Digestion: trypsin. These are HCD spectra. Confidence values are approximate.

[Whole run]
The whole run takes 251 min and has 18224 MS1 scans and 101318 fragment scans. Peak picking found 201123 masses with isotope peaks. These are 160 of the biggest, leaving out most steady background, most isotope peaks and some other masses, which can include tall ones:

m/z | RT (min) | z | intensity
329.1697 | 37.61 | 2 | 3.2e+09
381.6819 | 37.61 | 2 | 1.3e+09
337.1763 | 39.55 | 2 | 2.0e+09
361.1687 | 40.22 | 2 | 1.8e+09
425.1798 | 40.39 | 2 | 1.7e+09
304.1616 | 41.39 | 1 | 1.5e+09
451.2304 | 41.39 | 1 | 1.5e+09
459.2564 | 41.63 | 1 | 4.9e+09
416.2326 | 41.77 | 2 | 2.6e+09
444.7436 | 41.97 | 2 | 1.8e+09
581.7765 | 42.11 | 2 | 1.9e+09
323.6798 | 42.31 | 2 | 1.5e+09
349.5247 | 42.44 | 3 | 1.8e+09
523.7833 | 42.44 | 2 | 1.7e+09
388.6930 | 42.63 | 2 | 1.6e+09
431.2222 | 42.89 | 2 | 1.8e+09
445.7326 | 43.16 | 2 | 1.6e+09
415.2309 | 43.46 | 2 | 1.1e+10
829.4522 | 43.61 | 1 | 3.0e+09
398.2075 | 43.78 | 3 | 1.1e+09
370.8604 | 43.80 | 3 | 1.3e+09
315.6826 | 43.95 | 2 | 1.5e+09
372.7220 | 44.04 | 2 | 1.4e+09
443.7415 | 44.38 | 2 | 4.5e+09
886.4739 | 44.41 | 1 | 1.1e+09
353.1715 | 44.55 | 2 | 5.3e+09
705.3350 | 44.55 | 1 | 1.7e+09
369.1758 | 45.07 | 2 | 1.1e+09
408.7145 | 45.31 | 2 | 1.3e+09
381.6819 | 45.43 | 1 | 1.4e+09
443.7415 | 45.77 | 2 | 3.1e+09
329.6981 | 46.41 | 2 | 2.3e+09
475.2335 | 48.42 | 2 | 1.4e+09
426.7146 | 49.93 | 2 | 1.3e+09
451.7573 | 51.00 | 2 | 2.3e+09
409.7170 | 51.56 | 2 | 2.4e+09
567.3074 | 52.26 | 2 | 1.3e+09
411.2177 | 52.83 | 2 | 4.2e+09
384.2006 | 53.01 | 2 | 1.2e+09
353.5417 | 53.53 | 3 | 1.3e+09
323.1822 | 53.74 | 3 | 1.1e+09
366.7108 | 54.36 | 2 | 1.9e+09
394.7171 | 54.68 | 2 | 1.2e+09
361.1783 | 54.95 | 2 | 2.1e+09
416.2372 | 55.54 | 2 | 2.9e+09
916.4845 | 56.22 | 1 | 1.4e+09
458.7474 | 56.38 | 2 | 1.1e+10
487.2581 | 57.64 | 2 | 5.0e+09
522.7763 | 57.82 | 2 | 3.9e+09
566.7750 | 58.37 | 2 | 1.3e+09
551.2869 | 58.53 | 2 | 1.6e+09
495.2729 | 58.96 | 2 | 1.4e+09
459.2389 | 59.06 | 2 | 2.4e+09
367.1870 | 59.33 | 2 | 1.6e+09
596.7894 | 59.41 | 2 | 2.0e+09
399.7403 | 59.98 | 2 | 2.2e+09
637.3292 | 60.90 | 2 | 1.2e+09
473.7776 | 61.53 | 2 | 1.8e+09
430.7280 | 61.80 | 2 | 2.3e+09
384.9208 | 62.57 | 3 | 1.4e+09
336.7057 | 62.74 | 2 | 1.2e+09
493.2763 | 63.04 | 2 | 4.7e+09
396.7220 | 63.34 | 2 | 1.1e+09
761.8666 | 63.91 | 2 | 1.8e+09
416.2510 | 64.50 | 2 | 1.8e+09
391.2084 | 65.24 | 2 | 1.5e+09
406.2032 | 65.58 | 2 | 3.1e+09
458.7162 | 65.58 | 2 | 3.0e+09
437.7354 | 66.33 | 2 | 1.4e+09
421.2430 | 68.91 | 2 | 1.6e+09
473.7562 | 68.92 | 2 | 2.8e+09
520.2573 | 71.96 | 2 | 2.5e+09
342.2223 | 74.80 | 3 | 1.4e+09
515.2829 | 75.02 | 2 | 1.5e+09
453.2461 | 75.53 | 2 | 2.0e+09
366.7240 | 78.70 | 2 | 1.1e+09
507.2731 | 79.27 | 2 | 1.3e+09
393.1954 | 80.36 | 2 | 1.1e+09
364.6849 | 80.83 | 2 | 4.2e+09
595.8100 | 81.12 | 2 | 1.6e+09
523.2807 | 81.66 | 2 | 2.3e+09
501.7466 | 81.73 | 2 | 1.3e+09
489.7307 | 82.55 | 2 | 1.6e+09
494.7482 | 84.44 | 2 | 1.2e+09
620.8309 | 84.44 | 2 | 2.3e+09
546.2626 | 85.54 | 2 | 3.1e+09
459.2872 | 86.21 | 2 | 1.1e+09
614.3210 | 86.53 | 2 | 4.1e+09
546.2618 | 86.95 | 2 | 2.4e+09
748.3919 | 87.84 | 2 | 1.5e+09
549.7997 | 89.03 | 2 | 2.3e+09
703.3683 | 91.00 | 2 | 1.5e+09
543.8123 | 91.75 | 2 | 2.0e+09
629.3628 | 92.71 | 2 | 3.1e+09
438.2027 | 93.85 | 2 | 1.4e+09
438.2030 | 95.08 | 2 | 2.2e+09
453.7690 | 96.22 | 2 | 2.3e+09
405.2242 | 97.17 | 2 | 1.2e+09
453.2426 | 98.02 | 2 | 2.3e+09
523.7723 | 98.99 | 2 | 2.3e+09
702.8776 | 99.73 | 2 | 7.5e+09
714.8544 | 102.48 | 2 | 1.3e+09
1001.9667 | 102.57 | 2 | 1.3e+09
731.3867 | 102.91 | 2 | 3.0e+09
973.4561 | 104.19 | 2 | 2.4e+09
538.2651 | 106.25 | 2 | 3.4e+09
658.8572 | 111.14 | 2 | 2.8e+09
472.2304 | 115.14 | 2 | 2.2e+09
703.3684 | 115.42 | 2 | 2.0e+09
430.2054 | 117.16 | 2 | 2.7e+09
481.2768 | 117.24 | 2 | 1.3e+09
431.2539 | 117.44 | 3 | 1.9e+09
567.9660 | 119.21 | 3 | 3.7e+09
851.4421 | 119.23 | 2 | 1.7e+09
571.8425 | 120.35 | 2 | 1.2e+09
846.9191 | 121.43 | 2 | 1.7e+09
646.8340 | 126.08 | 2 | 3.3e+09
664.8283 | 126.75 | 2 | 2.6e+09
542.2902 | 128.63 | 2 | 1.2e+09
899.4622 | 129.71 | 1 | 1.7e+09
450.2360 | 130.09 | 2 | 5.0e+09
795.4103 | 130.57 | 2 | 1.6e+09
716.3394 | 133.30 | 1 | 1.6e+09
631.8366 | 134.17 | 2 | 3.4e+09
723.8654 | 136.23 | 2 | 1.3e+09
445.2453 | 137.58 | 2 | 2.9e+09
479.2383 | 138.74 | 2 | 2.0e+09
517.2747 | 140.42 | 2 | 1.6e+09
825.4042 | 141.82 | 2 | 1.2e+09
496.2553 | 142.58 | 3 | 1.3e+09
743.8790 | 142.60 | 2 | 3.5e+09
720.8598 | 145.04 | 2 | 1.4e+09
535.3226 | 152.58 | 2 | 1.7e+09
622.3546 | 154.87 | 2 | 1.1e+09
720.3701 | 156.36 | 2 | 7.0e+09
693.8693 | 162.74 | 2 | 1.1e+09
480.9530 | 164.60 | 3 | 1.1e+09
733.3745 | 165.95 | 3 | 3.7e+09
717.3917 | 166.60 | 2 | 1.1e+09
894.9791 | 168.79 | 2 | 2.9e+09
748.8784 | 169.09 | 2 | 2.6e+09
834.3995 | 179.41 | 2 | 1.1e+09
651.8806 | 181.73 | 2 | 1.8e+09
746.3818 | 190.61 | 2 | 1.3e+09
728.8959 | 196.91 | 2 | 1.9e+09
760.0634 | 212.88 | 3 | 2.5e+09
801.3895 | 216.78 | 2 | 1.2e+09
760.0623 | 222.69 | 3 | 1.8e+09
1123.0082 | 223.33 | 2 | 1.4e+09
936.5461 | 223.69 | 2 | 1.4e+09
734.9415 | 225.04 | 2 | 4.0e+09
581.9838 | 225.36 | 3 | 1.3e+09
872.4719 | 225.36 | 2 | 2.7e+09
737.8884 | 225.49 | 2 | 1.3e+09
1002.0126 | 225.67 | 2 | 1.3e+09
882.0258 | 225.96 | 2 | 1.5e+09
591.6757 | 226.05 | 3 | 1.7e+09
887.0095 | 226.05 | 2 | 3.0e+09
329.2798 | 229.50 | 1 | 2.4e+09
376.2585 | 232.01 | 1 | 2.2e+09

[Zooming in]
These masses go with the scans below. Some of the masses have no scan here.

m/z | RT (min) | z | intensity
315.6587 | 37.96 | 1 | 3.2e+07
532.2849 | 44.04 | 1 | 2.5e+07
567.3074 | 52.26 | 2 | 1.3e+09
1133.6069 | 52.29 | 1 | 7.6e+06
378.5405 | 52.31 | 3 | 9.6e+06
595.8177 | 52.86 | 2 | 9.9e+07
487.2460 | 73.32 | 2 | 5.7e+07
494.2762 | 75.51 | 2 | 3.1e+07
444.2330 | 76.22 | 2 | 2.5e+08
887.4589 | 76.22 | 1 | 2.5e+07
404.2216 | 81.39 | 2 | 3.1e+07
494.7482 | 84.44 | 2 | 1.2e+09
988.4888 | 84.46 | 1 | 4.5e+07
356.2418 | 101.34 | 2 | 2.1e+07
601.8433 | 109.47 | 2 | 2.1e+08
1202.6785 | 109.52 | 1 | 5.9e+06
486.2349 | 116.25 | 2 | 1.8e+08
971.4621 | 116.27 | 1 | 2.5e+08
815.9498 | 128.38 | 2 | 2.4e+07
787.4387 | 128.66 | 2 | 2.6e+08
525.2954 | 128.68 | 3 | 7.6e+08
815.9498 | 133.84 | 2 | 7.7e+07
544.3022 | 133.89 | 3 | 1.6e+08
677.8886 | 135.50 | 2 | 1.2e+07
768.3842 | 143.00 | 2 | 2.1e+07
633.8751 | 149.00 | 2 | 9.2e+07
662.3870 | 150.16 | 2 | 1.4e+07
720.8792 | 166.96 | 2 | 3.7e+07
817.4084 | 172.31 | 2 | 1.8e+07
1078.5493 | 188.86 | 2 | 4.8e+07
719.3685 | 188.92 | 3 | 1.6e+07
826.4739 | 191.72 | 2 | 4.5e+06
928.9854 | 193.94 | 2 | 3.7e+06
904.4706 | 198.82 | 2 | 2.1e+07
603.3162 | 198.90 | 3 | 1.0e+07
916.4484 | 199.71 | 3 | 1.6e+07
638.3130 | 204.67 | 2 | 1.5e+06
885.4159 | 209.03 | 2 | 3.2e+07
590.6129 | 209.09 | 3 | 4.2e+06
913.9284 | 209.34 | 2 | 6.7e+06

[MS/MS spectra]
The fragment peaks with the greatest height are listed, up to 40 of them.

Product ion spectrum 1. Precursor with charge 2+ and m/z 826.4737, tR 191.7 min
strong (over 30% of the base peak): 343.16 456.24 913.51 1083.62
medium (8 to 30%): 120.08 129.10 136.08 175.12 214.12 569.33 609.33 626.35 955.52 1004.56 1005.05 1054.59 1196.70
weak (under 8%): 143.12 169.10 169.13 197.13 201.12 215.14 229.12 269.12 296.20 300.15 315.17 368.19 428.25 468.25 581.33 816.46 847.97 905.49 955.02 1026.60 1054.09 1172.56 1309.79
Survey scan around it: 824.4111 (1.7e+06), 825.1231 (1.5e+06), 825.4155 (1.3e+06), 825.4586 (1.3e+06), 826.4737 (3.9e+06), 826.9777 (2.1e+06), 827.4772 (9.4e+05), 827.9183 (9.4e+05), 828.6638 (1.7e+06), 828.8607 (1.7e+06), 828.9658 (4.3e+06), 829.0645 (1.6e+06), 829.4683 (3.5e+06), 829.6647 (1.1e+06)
Best match: [Carbamidomethyl]-VGELLGLPGAELISAR 0.75
Peaks accounted for: 175.12 (y1) | 816.46 (y8) | 913.51 (y9) | 1026.60 (y10) | 1083.62 (y11) | 1196.70 (y12) | 1309.79 (y13) | 214.12 (b2) | 343.16 (b3) | 456.24 (b4) | 569.33 (b5) | 626.35 (b6) | 129.10 (a1) | 315.17 (a3) | 428.25 (a4) | 201.12 (IS internal) | 300.15 (GEL internal) | 468.25 (PGAEL internal) | 581.33 (PGAELI internal)

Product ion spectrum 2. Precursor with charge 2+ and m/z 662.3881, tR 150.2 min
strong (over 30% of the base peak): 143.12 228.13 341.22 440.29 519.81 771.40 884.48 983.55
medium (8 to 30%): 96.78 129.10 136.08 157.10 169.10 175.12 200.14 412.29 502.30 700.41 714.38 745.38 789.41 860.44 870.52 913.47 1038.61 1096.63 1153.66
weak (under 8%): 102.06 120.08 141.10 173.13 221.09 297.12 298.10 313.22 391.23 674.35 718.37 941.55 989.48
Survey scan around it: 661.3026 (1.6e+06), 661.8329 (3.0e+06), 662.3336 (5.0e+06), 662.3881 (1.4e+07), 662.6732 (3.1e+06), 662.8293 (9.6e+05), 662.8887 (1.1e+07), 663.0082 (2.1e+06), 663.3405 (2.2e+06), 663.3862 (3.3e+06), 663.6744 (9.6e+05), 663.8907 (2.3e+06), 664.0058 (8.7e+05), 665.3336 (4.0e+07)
Best match: [Carbamidomethyl]-IGIVLGPDGGALGK 0.85
Peaks accounted for: 502.30 (y6) | 714.38 (y8) | 771.40 (y9) | 884.48 (y10) | 983.55 (y11) | 1096.63 (y12) | 1153.66 (y13) | 228.13 (b2) | 341.22 (b3) | 440.29 (b4) | 129.10 (y1-H2O) | 143.12 (a1) | 200.14 (a2) | 313.22 (a3) | 412.29 (a4)

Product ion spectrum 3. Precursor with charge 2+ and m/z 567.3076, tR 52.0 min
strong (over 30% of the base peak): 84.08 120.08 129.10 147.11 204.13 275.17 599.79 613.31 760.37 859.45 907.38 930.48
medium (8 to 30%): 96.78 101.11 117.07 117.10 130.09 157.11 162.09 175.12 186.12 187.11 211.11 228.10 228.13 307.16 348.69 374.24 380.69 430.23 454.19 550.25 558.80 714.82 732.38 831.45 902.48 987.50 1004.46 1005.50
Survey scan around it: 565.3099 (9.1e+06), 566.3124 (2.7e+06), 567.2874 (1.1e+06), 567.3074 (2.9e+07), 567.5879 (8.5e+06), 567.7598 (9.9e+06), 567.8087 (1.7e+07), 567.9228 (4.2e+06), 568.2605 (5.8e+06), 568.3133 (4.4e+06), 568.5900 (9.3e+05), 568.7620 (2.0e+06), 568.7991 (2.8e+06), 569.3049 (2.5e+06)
Best match: RQEAQFVAGK 0.99
Peaks accounted for: 147.11 (y1) | 204.13 (y2) | 275.17 (y3) | 374.24 (y4) | 613.31 (b5) | 307.16 (b5++) | 760.37 (b6) | 380.69 (b6++) | 859.45 (b7) | 430.23 (b7++) | 930.48 (b8) | 987.50 (b9) | 129.10 (y1-H2O) | 130.09 (y1-NH3) | 186.12 (y2-H2O) | 187.11 (y2-NH3) | 732.38 (a6) | 831.45 (a7) | 902.48 (a8) | 558.80 (p-NH3++) | 228.13 (VAG internal) | 84.08 (immonium K-NH3) | 101.11 (immonium K) | 120.08 (immonium F)

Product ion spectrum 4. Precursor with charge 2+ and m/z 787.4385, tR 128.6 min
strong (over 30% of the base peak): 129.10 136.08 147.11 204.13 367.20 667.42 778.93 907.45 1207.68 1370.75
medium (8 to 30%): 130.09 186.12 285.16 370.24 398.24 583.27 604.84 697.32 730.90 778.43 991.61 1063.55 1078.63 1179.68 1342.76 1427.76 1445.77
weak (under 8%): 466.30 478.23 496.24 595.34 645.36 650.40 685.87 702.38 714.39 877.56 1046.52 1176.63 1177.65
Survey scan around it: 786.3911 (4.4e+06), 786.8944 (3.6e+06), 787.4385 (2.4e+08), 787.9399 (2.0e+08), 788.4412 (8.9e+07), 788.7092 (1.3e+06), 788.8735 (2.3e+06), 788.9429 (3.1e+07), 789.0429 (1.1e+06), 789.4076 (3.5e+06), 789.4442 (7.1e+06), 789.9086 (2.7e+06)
Best match: LGNLLRPLNSEYGK 0.99
Peaks accounted for: 147.11 (y1) | 204.13 (y2) | 367.20 (y3) | 496.24 (y4) | 583.27 (y5) | 697.32 (y6) | 907.45 (y8) | 1063.55 (y9) | 1176.63 (y10) | 645.36 (y11++) | 702.38 (y12++) | 730.90 (y13++) | 285.16 (b3) | 398.24 (b4) | 667.42 (b6) | 877.56 (b8) | 991.61 (b9) | 1078.63 (b10) | 1207.68 (b11) | 1370.75 (b12) | 685.87 (b12++) | 1427.76 (b13) | 714.39 (b13++) | 129.10 (y1-H2O) | 130.09 (y1-NH3) | 186.12 (y2-H2O) | 478.23 (y4-H2O) | 1046.52 (y9-NH3) | 650.40 (b6-NH3) | 595.34 (b11-H2O++) | 370.24 (a4) | 1179.68 (a11) | 778.43 (p-H2O++) | 778.93 (p-NH3++) | 136.08 (immonium Y) | 1177.65 (y10 isotope)

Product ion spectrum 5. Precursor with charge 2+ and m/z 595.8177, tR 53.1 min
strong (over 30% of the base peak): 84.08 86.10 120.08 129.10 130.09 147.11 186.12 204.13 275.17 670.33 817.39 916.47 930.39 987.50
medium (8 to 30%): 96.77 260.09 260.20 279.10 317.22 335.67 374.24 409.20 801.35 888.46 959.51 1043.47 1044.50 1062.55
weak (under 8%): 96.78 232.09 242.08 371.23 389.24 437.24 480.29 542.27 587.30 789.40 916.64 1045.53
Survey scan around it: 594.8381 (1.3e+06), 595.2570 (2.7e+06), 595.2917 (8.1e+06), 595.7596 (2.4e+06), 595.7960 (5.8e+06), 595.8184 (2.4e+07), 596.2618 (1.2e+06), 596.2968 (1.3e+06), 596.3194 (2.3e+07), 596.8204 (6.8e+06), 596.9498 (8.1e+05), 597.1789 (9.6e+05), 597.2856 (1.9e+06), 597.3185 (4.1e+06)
Best match: [Carbamidomethyl]-RQEAQFVAGK 0.45; alternatively RQE[Carbamidomethyl]AQFVAGK 0.15
The site of the modification is ambiguous.
Peaks accounted for, taking the likeliest candidate: 147.11 (y1) | 204.13 (y2) | 275.17 (y3) | 374.24 (y4) | 542.27 (b4) | 670.33 (b5) | 335.67 (b5++) | 817.39 (b6) | 409.20 (b6++) | 916.47 (b7) | 987.50 (b8) | 129.10 (y1-H2O) | 130.09 (y1-NH3) | 186.12 (y2-H2O) | 789.40 (a6) | 959.51 (a8) | 587.30 (p-NH3++) | 84.08 (immonium K-NH3) | 120.08 (immonium F)

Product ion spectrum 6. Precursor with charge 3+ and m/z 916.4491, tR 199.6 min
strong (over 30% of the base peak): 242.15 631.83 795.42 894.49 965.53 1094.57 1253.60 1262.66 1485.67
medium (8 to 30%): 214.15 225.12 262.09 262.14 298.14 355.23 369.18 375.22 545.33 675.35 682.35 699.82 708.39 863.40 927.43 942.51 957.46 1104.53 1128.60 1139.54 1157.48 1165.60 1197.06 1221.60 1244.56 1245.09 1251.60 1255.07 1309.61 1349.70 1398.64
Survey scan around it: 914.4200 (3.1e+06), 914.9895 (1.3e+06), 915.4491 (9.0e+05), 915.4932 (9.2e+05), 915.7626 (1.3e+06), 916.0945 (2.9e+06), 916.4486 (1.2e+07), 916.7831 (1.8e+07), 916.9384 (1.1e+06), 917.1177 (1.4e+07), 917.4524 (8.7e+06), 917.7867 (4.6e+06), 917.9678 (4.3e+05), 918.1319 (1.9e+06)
Best match: IQIDTDRDFFMSPAEAMAYGLIDK 0.90
Peaks accounted for: 262.14 (y2) | 375.22 (y3) | 545.33 (y5) | 708.39 (y6) | 1139.54 (y20++) | 1197.06 (y21++) | 242.15 (b2) | 355.23 (b3) | 957.46 (b8) | 1104.53 (b9) | 1251.60 (b10) | 225.12 (b2-NH3) | 214.15 (a2) | 298.14 (PAE internal) | 369.18 (PAEA internal)

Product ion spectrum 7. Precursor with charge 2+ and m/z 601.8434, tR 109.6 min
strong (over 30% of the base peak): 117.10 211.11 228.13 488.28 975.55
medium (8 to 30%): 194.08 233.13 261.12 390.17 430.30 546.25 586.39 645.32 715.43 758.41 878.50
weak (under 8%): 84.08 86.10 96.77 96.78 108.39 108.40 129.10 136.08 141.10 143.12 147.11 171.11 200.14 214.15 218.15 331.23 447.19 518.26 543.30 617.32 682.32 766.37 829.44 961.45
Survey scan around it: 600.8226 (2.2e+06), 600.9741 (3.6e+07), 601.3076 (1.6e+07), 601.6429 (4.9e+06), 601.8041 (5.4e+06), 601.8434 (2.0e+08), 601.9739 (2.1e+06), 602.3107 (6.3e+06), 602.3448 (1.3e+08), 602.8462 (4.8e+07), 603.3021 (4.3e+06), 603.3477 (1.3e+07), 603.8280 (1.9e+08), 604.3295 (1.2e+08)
Best match: VQPYEGVVIAK 0.99
Peaks accounted for: 147.11 (y1) | 218.15 (y2) | 331.23 (y3) | 430.30 (y4) | 586.39 (y6) | 715.43 (y7) | 878.50 (y8) | 975.55 (y9) | 488.28 (y9++) | 228.13 (b2) | 129.10 (y1-H2O) | 543.30 (y10-H2O++) | 211.11 (b2-NH3) | 200.14 (a2) | 233.13 (PY-CO internal) | 261.12 (PY internal) | 390.17 (PYE internal) | 447.19 (PYEG internal) | 546.25 (PYEGV internal) | 645.32 (PYEGVV internal) | 84.08 (immonium K-NH3) | 86.10 (immonium L/I) | 136.08 (immonium Y)

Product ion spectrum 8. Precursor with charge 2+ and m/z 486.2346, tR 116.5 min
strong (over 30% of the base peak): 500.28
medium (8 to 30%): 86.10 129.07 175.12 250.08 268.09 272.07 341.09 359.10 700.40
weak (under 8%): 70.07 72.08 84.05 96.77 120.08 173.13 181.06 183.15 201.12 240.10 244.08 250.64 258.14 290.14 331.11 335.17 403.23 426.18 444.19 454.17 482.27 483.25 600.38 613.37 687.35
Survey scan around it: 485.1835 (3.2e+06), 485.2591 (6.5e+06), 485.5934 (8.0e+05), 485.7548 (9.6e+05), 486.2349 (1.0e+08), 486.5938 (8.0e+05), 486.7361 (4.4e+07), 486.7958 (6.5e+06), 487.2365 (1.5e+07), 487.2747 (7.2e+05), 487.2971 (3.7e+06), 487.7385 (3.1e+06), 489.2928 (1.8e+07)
Best match: [Gln->pyro-Glu]-QC[Carbamidomethyl]SLPLDR 0.99
Peaks accounted for: 175.12 (y1) | 290.14 (y2) | 403.23 (y3) | 500.28 (y4) | 250.64 (y4++) | 613.37 (y5) | 700.40 (y6) | 272.07 (b2) | 359.10 (b3) | 482.27 (y4-H2O) | 483.25 (y4-NH3) | 341.09 (b3-H2O) | 454.17 (b4-H2O) | 84.05 (a1) | 244.08 (a2) | 331.11 (a3) | 173.13 (SL-CO internal) | 201.12 (SL internal) | 70.07 (immonium P) | 86.10 (immonium L/I)

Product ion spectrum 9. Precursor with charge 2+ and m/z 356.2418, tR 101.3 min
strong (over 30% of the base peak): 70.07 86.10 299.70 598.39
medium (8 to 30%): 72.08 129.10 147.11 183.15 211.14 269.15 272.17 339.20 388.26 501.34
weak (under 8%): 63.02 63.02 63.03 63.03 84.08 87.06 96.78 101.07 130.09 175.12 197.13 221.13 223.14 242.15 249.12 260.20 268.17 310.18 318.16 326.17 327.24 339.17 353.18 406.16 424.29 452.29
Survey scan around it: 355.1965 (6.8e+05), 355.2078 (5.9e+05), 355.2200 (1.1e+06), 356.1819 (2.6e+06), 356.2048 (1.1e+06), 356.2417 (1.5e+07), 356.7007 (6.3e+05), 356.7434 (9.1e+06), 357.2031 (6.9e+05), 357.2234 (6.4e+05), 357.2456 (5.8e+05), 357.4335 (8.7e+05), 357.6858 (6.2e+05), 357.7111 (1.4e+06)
Best match: LPLGALK 0.99
Peaks accounted for: 147.11 (y1) | 260.20 (y2) | 388.26 (y4) | 501.34 (y5) | 598.39 (y6) | 299.70 (y6++) | 211.14 (b2) | 452.29 (b5) | 129.10 (y1-H2O) | 130.09 (y1-NH3) | 183.15 (a2) | 424.29 (a5) | 242.15 (LGA internal) | 268.17 (PLG internal) | 339.20 (PLGA internal) | 70.07 (immonium P) | 84.08 (immonium K-NH3) | 86.10 (immonium L/I)

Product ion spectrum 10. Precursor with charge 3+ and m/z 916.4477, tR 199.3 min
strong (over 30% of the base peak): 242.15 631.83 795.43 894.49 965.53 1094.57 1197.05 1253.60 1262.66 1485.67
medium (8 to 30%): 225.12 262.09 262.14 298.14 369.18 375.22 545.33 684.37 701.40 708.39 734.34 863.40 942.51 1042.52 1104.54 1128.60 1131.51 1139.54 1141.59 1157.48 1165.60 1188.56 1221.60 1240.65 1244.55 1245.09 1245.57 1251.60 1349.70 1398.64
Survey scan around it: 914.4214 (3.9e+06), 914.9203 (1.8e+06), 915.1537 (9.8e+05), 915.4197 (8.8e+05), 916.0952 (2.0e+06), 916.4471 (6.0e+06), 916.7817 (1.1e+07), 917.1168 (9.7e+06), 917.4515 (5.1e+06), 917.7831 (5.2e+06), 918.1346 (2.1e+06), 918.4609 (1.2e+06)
Same precursor as scan 6 and at about the same time. The peaks in common include that scan's b9, b10, y2, y3, y5, y6, y20++ and y21++.
Best match: IQIDTDRDFFMSPAEAMAYGLIDK 0.90
Peaks accounted for: 262.14 (y2) | 375.22 (y3) | 545.33 (y5) | 708.39 (y6) | 1139.54 (y20++) | 1197.05 (y21++) | 242.15 (b2) | 1104.54 (b9) | 1251.60 (b10) | 225.12 (b2-NH3) | 298.14 (PAE internal) | 369.18 (PAEA internal)

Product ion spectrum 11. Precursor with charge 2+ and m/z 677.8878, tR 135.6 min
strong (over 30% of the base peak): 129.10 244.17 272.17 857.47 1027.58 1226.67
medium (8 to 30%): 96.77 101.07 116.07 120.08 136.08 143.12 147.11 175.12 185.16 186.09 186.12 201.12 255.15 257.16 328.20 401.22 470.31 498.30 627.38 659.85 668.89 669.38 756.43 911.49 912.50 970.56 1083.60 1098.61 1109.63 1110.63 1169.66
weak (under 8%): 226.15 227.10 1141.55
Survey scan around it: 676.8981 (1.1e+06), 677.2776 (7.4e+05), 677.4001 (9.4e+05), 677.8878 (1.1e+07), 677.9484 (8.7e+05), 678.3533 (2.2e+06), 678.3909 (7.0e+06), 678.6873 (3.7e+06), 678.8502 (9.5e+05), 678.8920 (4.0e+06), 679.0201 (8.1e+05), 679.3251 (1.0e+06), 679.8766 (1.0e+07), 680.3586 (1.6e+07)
Best match: unidentified

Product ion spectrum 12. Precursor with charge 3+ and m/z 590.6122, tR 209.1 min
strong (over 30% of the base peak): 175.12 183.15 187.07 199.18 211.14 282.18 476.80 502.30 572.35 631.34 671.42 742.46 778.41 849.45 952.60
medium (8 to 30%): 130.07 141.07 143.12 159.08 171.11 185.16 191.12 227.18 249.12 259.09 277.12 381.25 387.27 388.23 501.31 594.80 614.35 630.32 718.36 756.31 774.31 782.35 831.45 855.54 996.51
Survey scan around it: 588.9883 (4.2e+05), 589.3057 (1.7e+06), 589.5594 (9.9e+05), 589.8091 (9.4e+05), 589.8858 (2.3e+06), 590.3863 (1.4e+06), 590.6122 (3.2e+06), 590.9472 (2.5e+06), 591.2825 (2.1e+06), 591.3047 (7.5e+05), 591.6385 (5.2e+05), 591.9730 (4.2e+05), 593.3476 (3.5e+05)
Best match: GEEELDTFAFEDLVR 0.99
Peaks accounted for: 175.12 (y1) | 387.27 (y3) | 502.30 (y4) | 631.34 (y5) | 778.41 (y6) | 849.45 (y7) | 996.51 (y8) | 187.07 (b2) | 774.31 (b7) | 756.31 (b7-H2O) | 159.08 (a2)

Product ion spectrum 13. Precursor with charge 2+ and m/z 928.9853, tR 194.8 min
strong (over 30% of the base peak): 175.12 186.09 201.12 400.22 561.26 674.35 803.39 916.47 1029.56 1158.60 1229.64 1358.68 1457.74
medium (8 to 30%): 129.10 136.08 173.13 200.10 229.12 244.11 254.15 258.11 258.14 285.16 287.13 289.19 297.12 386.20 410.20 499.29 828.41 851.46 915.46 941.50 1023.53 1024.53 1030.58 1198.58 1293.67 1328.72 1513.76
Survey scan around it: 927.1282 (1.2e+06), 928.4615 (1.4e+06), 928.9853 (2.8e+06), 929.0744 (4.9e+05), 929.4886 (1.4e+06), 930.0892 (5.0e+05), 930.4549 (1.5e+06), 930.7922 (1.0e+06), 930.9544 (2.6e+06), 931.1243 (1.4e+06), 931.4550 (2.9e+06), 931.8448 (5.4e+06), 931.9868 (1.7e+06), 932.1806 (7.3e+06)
Best match: unknown

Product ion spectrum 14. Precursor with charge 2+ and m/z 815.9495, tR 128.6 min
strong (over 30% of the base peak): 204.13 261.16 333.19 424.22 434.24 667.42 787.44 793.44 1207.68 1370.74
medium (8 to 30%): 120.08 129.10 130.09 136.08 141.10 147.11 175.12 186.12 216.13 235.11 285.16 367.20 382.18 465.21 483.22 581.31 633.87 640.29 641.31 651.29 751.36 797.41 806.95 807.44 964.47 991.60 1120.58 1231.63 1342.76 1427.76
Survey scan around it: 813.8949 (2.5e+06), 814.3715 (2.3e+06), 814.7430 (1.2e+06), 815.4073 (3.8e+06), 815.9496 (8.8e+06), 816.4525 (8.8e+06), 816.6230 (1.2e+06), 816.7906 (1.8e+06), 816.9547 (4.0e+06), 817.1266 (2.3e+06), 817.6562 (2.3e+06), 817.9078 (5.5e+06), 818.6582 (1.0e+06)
Best match: no confident match

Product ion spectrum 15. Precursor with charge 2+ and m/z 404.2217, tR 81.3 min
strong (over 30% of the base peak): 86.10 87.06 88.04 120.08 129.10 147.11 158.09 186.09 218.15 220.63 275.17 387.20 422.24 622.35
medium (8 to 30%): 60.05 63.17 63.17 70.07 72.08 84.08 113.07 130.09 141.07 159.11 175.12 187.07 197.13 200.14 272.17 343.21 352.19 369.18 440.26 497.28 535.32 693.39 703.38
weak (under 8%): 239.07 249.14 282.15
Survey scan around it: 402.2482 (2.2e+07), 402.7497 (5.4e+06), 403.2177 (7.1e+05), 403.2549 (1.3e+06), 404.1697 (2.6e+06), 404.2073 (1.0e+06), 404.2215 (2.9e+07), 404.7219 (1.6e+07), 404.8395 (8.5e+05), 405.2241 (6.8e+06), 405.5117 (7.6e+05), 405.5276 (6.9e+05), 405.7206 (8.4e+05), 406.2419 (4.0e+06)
Best match: [Carbamidomethyl]-GASLFGAK 0.85
Peaks accounted for: 147.11 (y1) | 218.15 (y2) | 275.17 (y3) | 422.24 (y4) | 535.32 (y5) | 622.35 (y6) | 693.39 (y7) | 186.09 (b2) | 129.10 (y1-H2O) | 130.09 (y1-NH3) | 200.14 (y2-H2O) | 87.06 (a1) | 158.09 (a2) | 60.05 (immonium S) | 84.08 (immonium K-NH3) | 86.10 (immonium L/I) | 120.08 (immonium F)

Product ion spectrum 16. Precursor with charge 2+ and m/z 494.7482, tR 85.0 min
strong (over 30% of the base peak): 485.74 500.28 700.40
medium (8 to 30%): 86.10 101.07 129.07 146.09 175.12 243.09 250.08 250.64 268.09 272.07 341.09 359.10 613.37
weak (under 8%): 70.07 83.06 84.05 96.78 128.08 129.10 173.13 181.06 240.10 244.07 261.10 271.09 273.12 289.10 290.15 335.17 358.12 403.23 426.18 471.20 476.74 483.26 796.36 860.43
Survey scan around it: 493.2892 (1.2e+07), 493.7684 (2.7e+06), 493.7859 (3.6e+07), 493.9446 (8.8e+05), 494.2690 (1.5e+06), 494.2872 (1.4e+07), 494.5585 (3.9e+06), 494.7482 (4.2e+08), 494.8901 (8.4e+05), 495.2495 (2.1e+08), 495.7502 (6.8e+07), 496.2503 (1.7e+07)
Relative to scan 8, this peptide measures about 17.03 Da heavier. Recurring here: scan 8's y1, y2, y3, y4, y4++, y5 and y6. Shifted by that mass: that scan's b2 to 289.10.
Best match: QC[Carbamidomethyl]SLPLDR 0.99
Peaks accounted for: 175.12 (y1) | 290.15 (y2) | 403.23 (y3) | 500.28 (y4) | 250.64 (y4++) | 613.37 (y5) | 700.40 (y6) | 860.43 (y7) | 289.10 (b2) | 273.12 (y2-NH3) | 483.26 (y4-NH3) | 271.09 (b2-H2O) | 272.07 (b2-NH3) | 358.12 (b3-H2O) | 359.10 (b3-NH3) | 471.20 (b4-H2O) | 796.36 (b7-H2O) | 101.07 (a1) | 261.10 (a2) | 485.74 (p-H2O++) | 70.07 (immonium P) | 84.05 (immonium Q-NH3) | 86.10 (immonium L/I)

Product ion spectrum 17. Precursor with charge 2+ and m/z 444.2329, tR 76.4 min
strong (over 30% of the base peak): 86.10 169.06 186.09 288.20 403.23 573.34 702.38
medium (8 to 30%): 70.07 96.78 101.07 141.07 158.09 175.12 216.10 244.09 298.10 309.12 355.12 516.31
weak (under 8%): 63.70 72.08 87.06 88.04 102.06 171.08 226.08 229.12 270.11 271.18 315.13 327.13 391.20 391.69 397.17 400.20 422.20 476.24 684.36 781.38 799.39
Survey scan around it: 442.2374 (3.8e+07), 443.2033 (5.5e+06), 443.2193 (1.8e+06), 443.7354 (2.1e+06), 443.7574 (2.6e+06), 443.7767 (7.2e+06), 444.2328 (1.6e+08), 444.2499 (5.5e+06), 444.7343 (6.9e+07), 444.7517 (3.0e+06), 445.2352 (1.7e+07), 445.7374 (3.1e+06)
Best match: ANEGIDLR 0.99
Peaks accounted for: 175.12 (y1) | 288.20 (y2) | 403.23 (y3) | 516.31 (y4) | 573.34 (y5) | 702.38 (y6) | 186.09 (b2) | 315.13 (b3) | 271.18 (y2-NH3) | 684.36 (y6-H2O) | 799.39 (y7-NH3) | 400.20 (y7-NH3++) | 169.06 (b2-NH3) | 298.10 (b3-NH3) | 355.12 (b4-NH3) | 158.09 (a2) | 216.10 (NE-CO internal) | 226.08 (NE-H2O internal) | 229.12 (ID internal) | 244.09 (NE internal) | 86.10 (immonium L/I) | 87.06 (immonium N) | 88.04 (immonium D) | 102.06 (immonium E)

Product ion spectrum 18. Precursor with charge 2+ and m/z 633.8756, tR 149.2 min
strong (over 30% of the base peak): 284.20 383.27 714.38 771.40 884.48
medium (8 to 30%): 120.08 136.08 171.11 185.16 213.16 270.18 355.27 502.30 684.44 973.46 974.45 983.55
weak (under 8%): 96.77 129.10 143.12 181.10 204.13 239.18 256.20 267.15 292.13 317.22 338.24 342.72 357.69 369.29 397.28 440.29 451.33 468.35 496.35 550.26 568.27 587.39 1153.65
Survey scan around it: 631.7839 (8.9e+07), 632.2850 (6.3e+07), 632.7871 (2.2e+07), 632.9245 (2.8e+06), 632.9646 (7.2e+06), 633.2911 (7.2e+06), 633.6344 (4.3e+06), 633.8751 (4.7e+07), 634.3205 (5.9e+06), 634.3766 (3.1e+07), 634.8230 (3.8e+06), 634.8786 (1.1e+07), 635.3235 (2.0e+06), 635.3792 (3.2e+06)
Relative to scan 2, the neutral mass is about 57.03 Da lighter. The peaks in common include that scan's y6, y8, y9, y10, y11 and y13. Moved by the same mass: that scan's b2 to 171.11, b3 to 284.20, b4 to 383.27.
Best match: IGIVLGPDGGALGK 0.99
Peaks accounted for: 204.13 (y2) | 317.22 (y3) | 502.30 (y6) | 714.38 (y8) | 357.69 (y8++) | 771.40 (y9) | 884.48 (y10) | 983.55 (y11) | 1153.65 (y13) | 171.11 (b2) | 284.20 (b3) | 383.27 (b4) | 496.35 (b5) | 129.10 (y1-H2O) | 143.12 (a2) | 256.20 (a3) | 355.27 (a4) | 468.35 (a5) | 185.16 (IV-CO internal) | 213.16 (IV internal) | 270.18 (GIV internal)

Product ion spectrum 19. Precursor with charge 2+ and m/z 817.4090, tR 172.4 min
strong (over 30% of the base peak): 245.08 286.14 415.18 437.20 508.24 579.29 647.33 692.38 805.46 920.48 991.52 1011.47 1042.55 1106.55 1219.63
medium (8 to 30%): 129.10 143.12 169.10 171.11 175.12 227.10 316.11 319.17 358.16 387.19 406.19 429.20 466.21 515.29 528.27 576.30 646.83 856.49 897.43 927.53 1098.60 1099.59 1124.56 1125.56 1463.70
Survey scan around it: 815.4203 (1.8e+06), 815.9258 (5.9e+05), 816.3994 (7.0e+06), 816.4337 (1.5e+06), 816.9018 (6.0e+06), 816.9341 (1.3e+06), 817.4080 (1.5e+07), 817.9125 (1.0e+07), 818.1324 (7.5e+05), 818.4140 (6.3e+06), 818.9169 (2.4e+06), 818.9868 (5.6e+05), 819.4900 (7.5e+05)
Best match: VADELEADLIVM[Oxidation]GSR 0.98
Peaks accounted for: 175.12 (y1) | 319.17 (y3) | 466.21 (y4) | 1106.55 (y10) | 1219.63 (y11) | 1463.70 (y13) | 171.11 (b2) | 286.14 (b3) | 415.18 (b4) | 528.27 (b5) | 1042.55 (y10-CH4SO) | 143.12 (a2) | 387.19 (a4) | 316.11 (ADE internal) | 358.16 (DEL internal) | 429.20 (ADEL internal)

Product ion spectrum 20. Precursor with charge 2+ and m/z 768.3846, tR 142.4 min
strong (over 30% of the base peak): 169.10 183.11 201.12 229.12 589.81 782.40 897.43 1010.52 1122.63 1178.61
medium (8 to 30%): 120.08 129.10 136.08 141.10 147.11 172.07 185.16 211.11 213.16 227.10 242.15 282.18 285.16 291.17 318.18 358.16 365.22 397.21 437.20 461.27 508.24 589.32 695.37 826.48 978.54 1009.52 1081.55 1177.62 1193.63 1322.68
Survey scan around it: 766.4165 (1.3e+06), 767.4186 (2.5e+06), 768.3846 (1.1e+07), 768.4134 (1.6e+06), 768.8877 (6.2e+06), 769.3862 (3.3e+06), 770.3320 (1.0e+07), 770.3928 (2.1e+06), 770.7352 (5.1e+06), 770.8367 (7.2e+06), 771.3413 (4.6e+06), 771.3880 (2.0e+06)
Best match: EVEPALN[Deamidated]SSFGLGSK 0.99
Peaks accounted for: 147.11 (y1) | 291.17 (y3) | 461.27 (y5) | 695.37 (y7) | 782.40 (y8) | 897.43 (y9) | 1010.52 (y10) | 1081.55 (y11) | 1178.61 (y12) | 589.81 (y12++) | 229.12 (b2) | 358.16 (b3) | 129.10 (y1-H2O) | 211.11 (b2-H2O) | 437.20 (b4-H2O) | 508.24 (b5-H2O) | 201.12 (a2) | 141.10 (PA-CO internal) | 169.10 (PA internal) | 227.10 (EP internal) | 282.18 (PAL internal) | 397.21 (VEPA internal) | 120.08 (immonium F)

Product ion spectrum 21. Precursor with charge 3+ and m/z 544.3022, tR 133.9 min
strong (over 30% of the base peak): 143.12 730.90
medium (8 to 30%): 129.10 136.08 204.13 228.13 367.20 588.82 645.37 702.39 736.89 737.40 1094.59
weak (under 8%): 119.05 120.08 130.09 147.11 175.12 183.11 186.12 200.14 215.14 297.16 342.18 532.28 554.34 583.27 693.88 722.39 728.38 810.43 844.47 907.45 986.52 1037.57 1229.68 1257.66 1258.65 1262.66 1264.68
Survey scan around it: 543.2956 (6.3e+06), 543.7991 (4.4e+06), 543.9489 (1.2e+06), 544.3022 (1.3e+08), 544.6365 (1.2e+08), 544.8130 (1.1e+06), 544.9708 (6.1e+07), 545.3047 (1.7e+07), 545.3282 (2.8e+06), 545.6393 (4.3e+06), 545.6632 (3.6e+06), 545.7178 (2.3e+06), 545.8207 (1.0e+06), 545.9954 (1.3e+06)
Relative to scan 4, the neutral mass is about 57.02 Da heavier. Shared peaks include scan 4's y1, y2, y3, y5, y8, y11++, y12++ and y13++. Moved by the same mass: that scan's b3 to 342.18.
Best match: [Carbamidomethyl]-LGNLLRPLNSEYGK 0.85
Peaks accounted for: 147.11 (y1) | 204.13 (y2) | 367.20 (y3) | 583.27 (y5) | 907.45 (y8) | 532.28 (y9++) | 588.82 (y10++) | 645.37 (y11++) | 702.39 (y12++) | 730.90 (y13++) | 228.13 (b2) | 342.18 (b3) | 129.10 (y1-H2O) | 130.09 (y1-NH3) | 186.12 (y2-H2O) | 693.88 (y12-NH3++) | 722.39 (y13-NH3++) | 143.12 (a1) | 200.14 (a2) | 136.08 (immonium Y)

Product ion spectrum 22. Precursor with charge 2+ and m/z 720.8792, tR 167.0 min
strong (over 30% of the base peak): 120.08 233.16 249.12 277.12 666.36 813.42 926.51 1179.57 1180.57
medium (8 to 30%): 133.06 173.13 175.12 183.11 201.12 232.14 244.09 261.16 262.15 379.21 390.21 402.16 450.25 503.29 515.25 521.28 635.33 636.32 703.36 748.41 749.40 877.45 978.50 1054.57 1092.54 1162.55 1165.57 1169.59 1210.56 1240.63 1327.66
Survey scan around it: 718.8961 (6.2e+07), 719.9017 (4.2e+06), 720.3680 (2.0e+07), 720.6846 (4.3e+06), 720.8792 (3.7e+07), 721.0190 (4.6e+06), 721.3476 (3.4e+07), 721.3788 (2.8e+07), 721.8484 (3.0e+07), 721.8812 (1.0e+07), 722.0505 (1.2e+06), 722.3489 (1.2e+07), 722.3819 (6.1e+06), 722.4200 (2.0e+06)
Best match: ISADQLFYLQSR 0.99
Peaks accounted for: 175.12 (y1) | 262.15 (y2) | 390.21 (y3) | 503.29 (y4) | 666.36 (y5) | 813.42 (y6) | 926.51 (y7) | 1054.57 (y8) | 1169.59 (y9) | 1240.63 (y10) | 1327.66 (y11) | 201.12 (b2) | 515.25 (b5) | 183.11 (b2-H2O) | 173.13 (a2) | 244.09 (DQ internal) | 402.16 (SADQ internal) | 120.08 (immonium F)
Likely co-fragmented peptide: FLSNTELNAAFGR/2 at m/z 720.37, with 232.14 (y2) | 261.16 (b2) | 379.21 (y3) | 450.25 (y4) | 521.28 (y5) | 635.33 (y6) | 748.41 (y7) | 877.45 (y8) | 978.50 (y9) | 1092.54 (y10) | 1179.57 (y11)

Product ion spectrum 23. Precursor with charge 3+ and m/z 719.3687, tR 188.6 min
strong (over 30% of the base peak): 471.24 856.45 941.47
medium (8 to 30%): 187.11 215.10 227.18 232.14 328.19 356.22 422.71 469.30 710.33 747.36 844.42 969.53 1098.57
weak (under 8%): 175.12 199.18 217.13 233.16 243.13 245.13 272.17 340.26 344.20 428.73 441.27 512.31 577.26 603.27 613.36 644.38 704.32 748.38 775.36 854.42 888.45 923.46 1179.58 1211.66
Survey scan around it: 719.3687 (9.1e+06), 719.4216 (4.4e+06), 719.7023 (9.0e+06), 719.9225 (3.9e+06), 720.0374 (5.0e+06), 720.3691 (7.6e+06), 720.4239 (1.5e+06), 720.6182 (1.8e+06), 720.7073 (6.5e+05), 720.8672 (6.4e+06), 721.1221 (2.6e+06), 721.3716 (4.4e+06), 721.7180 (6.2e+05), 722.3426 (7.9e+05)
Best match: EVIVATGSDPFVPPGIETDGR 0.90
Peaks accounted for: 175.12 (y1) | 232.14 (y2) | 577.26 (y5) | 747.36 (y7) | 844.42 (y8) | 422.71 (y8++) | 941.47 (y9) | 471.24 (y9++) | 512.31 (b5) | 613.36 (b6) | 923.46 (y9-H2O) | 854.42 (b9-H2O) | 217.13 (PF-CO internal) | 243.13 (IE internal) | 245.13 (PF internal) | 344.20 (PFV internal)

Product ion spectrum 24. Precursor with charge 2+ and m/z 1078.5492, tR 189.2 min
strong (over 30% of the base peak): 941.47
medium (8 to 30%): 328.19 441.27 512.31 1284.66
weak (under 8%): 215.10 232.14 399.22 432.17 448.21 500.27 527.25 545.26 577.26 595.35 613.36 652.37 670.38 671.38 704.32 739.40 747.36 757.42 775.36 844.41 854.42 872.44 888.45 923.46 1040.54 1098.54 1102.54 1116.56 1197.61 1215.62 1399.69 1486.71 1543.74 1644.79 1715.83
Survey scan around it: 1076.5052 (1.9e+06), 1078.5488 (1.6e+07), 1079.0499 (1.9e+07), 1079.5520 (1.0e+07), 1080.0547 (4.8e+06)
Same neutral mass as scan 23, at another charge. The peaks in common include scan 23's b5, b6, y2, y5, y7, y8 and y9.
Best match: EVIVATGSDPFVPPGIETDGR 0.95
Peaks accounted for: 232.14 (y2) | 448.21 (y4) | 577.26 (y5) | 747.36 (y7) | 844.41 (y8) | 941.47 (y9) | 1040.54 (y10) | 1284.66 (y12) | 1399.69 (y13) | 1486.71 (y14) | 1543.74 (y15) | 1644.79 (y16) | 1715.83 (y17) | 441.27 (b4) | 512.31 (b5) | 613.36 (b6) | 670.38 (b7) | 872.44 (b9) | 1116.56 (b11) | 1215.62 (b12) | 923.46 (y9-H2O) | 595.35 (b6-H2O) | 652.37 (b7-H2O) | 739.40 (b8-H2O) | 854.42 (b9-H2O) | 1098.54 (b11-H2O) | 1197.61 (b12-H2O)

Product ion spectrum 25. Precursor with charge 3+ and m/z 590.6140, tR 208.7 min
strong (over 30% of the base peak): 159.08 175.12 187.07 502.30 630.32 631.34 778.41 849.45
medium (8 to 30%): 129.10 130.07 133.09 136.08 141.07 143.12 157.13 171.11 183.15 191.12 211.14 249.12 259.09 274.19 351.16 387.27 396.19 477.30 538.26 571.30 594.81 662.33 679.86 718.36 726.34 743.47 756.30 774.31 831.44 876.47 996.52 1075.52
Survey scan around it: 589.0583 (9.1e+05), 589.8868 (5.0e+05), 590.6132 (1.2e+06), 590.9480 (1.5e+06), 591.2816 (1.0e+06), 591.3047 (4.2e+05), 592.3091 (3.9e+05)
Same precursor as scan 12 and at about the same time. The peaks in common include scan 12's b2, y1, y3, y4, y5, y6, y7 and y8.
Best match: GEEELDTFAFEDLVR 0.99
Peaks accounted for: 175.12 (y1) | 274.19 (y2) | 387.27 (y3) | 502.30 (y4) | 631.34 (y5) | 778.41 (y6) | 849.45 (y7) | 996.52 (y8) | 187.07 (b2) | 831.44 (y7-H2O) | 159.08 (a2) | 249.12 (TF internal) | 259.09 (EE internal)

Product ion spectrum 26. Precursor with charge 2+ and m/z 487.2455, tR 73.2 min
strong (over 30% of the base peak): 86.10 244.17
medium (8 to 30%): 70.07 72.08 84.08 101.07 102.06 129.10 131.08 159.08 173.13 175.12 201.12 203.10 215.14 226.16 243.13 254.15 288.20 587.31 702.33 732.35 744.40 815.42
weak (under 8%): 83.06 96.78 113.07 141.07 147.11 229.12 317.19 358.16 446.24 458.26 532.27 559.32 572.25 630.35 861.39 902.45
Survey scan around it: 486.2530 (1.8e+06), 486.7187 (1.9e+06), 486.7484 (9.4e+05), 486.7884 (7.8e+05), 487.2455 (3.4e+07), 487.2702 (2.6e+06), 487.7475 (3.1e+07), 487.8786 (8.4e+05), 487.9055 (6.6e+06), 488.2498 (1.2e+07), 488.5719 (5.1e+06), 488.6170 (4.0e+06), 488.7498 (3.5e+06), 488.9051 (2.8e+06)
Best match: ASLDEVDPK 0.99
Peaks accounted for: 147.11 (y1) | 244.17 (y2) | 458.26 (y4) | 587.31 (y5) | 702.33 (y6) | 815.42 (y7) | 902.45 (y8) | 159.08 (b2) | 129.10 (y1-H2O) | 226.16 (y2-H2O) | 141.07 (b2-H2O) | 254.15 (b3-H2O) | 131.08 (a2) | 173.13 (SL-CO internal) | 201.12 (SL internal) | 229.12 (LD internal) | 358.16 (LDE internal) | 70.07 (immonium P) | 72.08 (immonium V) | 84.08 (immonium K-NH3) | 86.10 (immonium L/I) | 102.06 (immonium E)

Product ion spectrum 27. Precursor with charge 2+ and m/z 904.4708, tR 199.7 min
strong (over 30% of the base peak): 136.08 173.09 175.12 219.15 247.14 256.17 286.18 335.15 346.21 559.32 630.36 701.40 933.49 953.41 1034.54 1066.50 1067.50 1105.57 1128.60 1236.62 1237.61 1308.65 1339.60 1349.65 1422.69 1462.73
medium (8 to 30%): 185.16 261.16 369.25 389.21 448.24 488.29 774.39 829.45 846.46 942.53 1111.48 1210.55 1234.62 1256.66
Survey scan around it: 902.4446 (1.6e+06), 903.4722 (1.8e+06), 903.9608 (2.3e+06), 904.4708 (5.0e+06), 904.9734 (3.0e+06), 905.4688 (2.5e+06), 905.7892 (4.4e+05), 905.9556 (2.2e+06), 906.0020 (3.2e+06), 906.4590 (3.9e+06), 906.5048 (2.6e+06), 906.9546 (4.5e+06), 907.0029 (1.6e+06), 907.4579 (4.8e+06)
Best match: FVVLDEATSALDVATEK 0.99
Peaks accounted for: 448.24 (y4) | 846.46 (y8) | 933.49 (y9) | 1034.54 (y10) | 1105.57 (y11) | 1234.62 (y12) | 1349.65 (y13) | 1462.73 (y14) | 247.14 (b2) | 346.21 (b3) | 1128.60 (b11-H2O) | 219.15 (a2)

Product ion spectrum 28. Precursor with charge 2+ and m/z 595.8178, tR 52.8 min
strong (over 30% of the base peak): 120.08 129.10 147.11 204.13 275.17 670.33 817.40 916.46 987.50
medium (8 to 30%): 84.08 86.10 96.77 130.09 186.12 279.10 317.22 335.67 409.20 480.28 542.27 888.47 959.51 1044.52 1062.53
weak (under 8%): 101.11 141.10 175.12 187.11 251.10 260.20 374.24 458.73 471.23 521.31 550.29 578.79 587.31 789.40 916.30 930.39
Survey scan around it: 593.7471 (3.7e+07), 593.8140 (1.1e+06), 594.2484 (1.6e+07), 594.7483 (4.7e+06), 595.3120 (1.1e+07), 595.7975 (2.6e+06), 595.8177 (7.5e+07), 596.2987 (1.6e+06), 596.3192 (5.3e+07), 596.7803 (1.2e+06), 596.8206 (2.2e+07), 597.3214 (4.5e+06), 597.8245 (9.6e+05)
Best match: [Carbamidomethyl]-RQEAQFVAGK 0.45; alternatively RQE[Carbamidomethyl]AQFVAGK 0.15
The site of the modification is ambiguous.
Peaks accounted for, taking the likeliest candidate: 147.11 (y1) | 204.13 (y2) | 275.17 (y3) | 374.24 (y4) | 521.31 (y5) | 471.23 (b3) | 542.27 (b4) | 670.33 (b5) | 335.67 (b5++) | 817.40 (b6) | 409.20 (b6++) | 916.46 (b7) | 458.73 (b7++) | 987.50 (b8) | 1044.52 (b9) | 129.10 (y1-H2O) | 130.09 (y1-NH3) | 186.12 (y2-H2O) | 187.11 (y2-NH3) | 789.40 (a6) | 888.47 (a7) | 959.51 (a8) | 587.31 (p-NH3++) | 84.08 (immonium K-NH3) | 101.11 (immonium K) | 120.08 (immonium F)

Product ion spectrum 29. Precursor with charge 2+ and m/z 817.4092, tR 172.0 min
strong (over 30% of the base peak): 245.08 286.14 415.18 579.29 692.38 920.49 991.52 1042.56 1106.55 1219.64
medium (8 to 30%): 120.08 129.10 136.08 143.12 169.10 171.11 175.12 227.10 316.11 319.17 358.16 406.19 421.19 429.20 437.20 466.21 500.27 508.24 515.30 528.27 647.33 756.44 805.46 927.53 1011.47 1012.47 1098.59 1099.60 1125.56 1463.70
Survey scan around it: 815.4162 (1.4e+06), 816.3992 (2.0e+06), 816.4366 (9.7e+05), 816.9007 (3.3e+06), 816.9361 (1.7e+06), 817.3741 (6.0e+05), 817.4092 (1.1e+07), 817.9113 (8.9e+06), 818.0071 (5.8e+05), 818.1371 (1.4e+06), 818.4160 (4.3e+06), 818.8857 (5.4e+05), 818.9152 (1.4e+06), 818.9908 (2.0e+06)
Same precursor as scan 19 and at about the same time. Recurring here: that scan's b4, b5, y1, y3, y4, y10, y11 and y13.
Best match: VADELEADLIVM[Oxidation]GSR 0.98
Peaks accounted for: 175.12 (y1) | 319.17 (y3) | 466.21 (y4) | 1106.55 (y10) | 1219.64 (y11) | 1463.70 (y13) | 171.11 (b2) | 286.14 (b3) | 415.18 (b4) | 528.27 (b5) | 1042.56 (y10-CH4SO) | 143.12 (a2) | 500.27 (a5) | 316.11 (ADE internal) | 358.16 (DEL internal) | 429.20 (ADEL internal)

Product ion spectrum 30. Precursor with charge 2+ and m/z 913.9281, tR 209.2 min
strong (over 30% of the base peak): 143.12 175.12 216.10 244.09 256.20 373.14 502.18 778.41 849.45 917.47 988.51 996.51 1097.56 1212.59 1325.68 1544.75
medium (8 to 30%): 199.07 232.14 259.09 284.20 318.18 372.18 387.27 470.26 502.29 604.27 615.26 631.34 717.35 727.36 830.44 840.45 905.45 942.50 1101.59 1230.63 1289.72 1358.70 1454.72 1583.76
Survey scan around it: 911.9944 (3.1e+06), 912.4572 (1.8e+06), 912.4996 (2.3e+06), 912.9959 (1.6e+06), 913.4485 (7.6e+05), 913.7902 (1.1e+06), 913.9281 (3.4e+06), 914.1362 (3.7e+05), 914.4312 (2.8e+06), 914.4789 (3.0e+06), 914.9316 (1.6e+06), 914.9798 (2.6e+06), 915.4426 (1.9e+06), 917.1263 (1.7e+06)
Relative to scan 25, the neutral mass is about 57.02 Da heavier. The peaks in common include that scan's y1, y3, y4, y5, y6, y7 and y8. Moved by the same mass: that scan's b2 to 244.09.
Best match: [Carbamidomethyl]-GEEELDTFAFEDLVR 0.70
Peaks accounted for: 175.12 (y1) | 387.27 (y3) | 502.29 (y4) | 631.34 (y5) | 778.41 (y6) | 849.45 (y7) | 996.51 (y8) | 1097.56 (y9) | 1212.59 (y10) | 1325.68 (y11) | 1454.72 (y12) | 1583.76 (y13) | 244.09 (b2) | 373.14 (b3) | 502.18 (b4) | 615.26 (b5) | 216.10 (a2) | 259.09 (EE internal) | 372.18 (EEL internal)

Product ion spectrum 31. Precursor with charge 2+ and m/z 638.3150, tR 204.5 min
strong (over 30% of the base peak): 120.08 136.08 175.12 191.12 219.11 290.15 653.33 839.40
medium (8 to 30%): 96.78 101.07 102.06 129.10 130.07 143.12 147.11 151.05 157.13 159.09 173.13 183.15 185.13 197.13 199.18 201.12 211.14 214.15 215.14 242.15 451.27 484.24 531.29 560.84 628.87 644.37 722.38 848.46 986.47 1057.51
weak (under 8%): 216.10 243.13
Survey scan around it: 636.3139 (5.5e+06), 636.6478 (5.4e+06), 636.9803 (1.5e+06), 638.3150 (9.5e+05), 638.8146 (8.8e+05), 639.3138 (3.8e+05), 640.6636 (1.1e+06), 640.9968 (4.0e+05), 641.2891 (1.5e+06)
Best match: AFAFWSDLYR 0.98
Peaks accounted for: 175.12 (y1) | 451.27 (y3) | 653.33 (y5) | 839.40 (y6) | 986.47 (y7) | 1057.51 (y8) | 219.11 (b2) | 290.15 (b3) | 191.12 (a2) | 120.08 (immonium F) | 136.08 (immonium Y) | 159.09 (immonium W)

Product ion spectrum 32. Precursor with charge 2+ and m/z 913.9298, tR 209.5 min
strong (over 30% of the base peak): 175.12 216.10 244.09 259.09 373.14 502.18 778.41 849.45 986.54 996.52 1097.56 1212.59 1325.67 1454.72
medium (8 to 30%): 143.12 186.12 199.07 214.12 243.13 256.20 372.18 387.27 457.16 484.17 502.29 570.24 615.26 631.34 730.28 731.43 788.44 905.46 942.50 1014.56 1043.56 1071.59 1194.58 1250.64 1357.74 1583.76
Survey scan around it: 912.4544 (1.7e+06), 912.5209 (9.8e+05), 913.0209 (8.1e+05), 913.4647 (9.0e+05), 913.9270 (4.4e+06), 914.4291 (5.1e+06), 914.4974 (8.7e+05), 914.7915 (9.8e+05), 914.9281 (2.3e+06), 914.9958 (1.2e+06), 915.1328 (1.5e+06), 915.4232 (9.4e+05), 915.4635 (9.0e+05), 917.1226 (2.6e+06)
Compared with scan 25, this peptide measures about 57.02 Da heavier. Recurring here: that scan's y1, y3, y4, y5, y6, y7 and y8. Shifted by that mass: scan 25's b2 to 244.09.
Best match: [Carbamidomethyl]-GEEELDTFAFEDLVR 0.70
Peaks accounted for: 175.12 (y1) | 387.27 (y3) | 502.29 (y4) | 631.34 (y5) | 778.41 (y6) | 849.45 (y7) | 996.52 (y8) | 1097.56 (y9) | 1212.59 (y10) | 1325.67 (y11) | 1454.72 (y12) | 1583.76 (y13) | 244.09 (b2) | 373.14 (b3) | 502.18 (b4) | 615.26 (b5) | 730.28 (b6) | 1194.58 (y10-H2O) | 484.17 (b4-H2O) | 216.10 (a2) | 243.13 (EL internal) | 259.09 (EE internal) | 372.18 (EEL internal)

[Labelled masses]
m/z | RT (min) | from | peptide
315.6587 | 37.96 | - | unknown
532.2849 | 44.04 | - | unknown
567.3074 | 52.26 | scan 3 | RQEAQFVAGK
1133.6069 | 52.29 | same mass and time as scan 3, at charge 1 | RQEAQFVAGK
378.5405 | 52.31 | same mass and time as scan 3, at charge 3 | RQEAQFVAGK
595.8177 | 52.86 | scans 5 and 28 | [Carbamidomethyl]-RQEAQFVAGK (only a guess)
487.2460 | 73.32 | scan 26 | ASLDEVDPK
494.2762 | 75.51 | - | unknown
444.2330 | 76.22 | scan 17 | ANEGIDLR
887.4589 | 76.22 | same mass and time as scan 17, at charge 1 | ANEGIDLR
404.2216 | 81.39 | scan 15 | [Carbamidomethyl]-GASLFGAK
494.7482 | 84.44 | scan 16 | QC[Carbamidomethyl]SLPLDR
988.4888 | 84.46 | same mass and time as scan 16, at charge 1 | QC[Carbamidomethyl]SLPLDR
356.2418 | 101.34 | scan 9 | LPLGALK
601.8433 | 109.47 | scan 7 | VQPYEGVVIAK
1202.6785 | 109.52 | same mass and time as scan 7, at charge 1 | VQPYEGVVIAK
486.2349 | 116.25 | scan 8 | [Gln->pyro-Glu]-QC[Carbamidomethyl]SLPLDR
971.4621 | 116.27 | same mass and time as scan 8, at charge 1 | [Gln->pyro-Glu]-QC[Carbamidomethyl]SLPLDR
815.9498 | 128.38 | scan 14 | unknown
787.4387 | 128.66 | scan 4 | LGNLLRPLNSEYGK
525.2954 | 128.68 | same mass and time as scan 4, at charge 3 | LGNLLRPLNSEYGK
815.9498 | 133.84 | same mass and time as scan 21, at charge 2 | [Carbamidomethyl]-LGNLLRPLNSEYGK
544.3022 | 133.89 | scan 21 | [Carbamidomethyl]-LGNLLRPLNSEYGK
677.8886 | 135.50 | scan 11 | unknown
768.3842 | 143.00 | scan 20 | EVEPALN[Deamidated]SSFGLGSK
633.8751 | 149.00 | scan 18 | IGIVLGPDGGALGK
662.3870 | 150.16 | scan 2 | [Carbamidomethyl]-IGIVLGPDGGALGK
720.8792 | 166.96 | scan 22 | ISADQLFYLQSR
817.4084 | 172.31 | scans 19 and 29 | VADELEADLIVM[Oxidation]GSR
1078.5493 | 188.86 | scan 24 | EVIVATGSDPFVPPGIETDGR
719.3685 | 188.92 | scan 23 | EVIVATGSDPFVPPGIETDGR
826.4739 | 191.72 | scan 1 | [Carbamidomethyl]-VGELLGLPGAELISAR (uncertain)
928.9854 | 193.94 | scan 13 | unknown
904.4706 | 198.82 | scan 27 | FVVLDEATSALDVATEK
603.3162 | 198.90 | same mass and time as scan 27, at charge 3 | FVVLDEATSALDVATEK
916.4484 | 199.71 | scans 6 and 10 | IQIDTDRDFFMSPAEAMAYGLIDK
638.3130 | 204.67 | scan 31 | AFAFWSDLYR
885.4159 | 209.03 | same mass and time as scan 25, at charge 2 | GEEELDTFAFEDLVR
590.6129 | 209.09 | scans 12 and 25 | GEEELDTFAFEDLVR
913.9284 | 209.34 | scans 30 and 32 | [Carbamidomethyl]-GEEELDTFAFEDLVR (uncertain)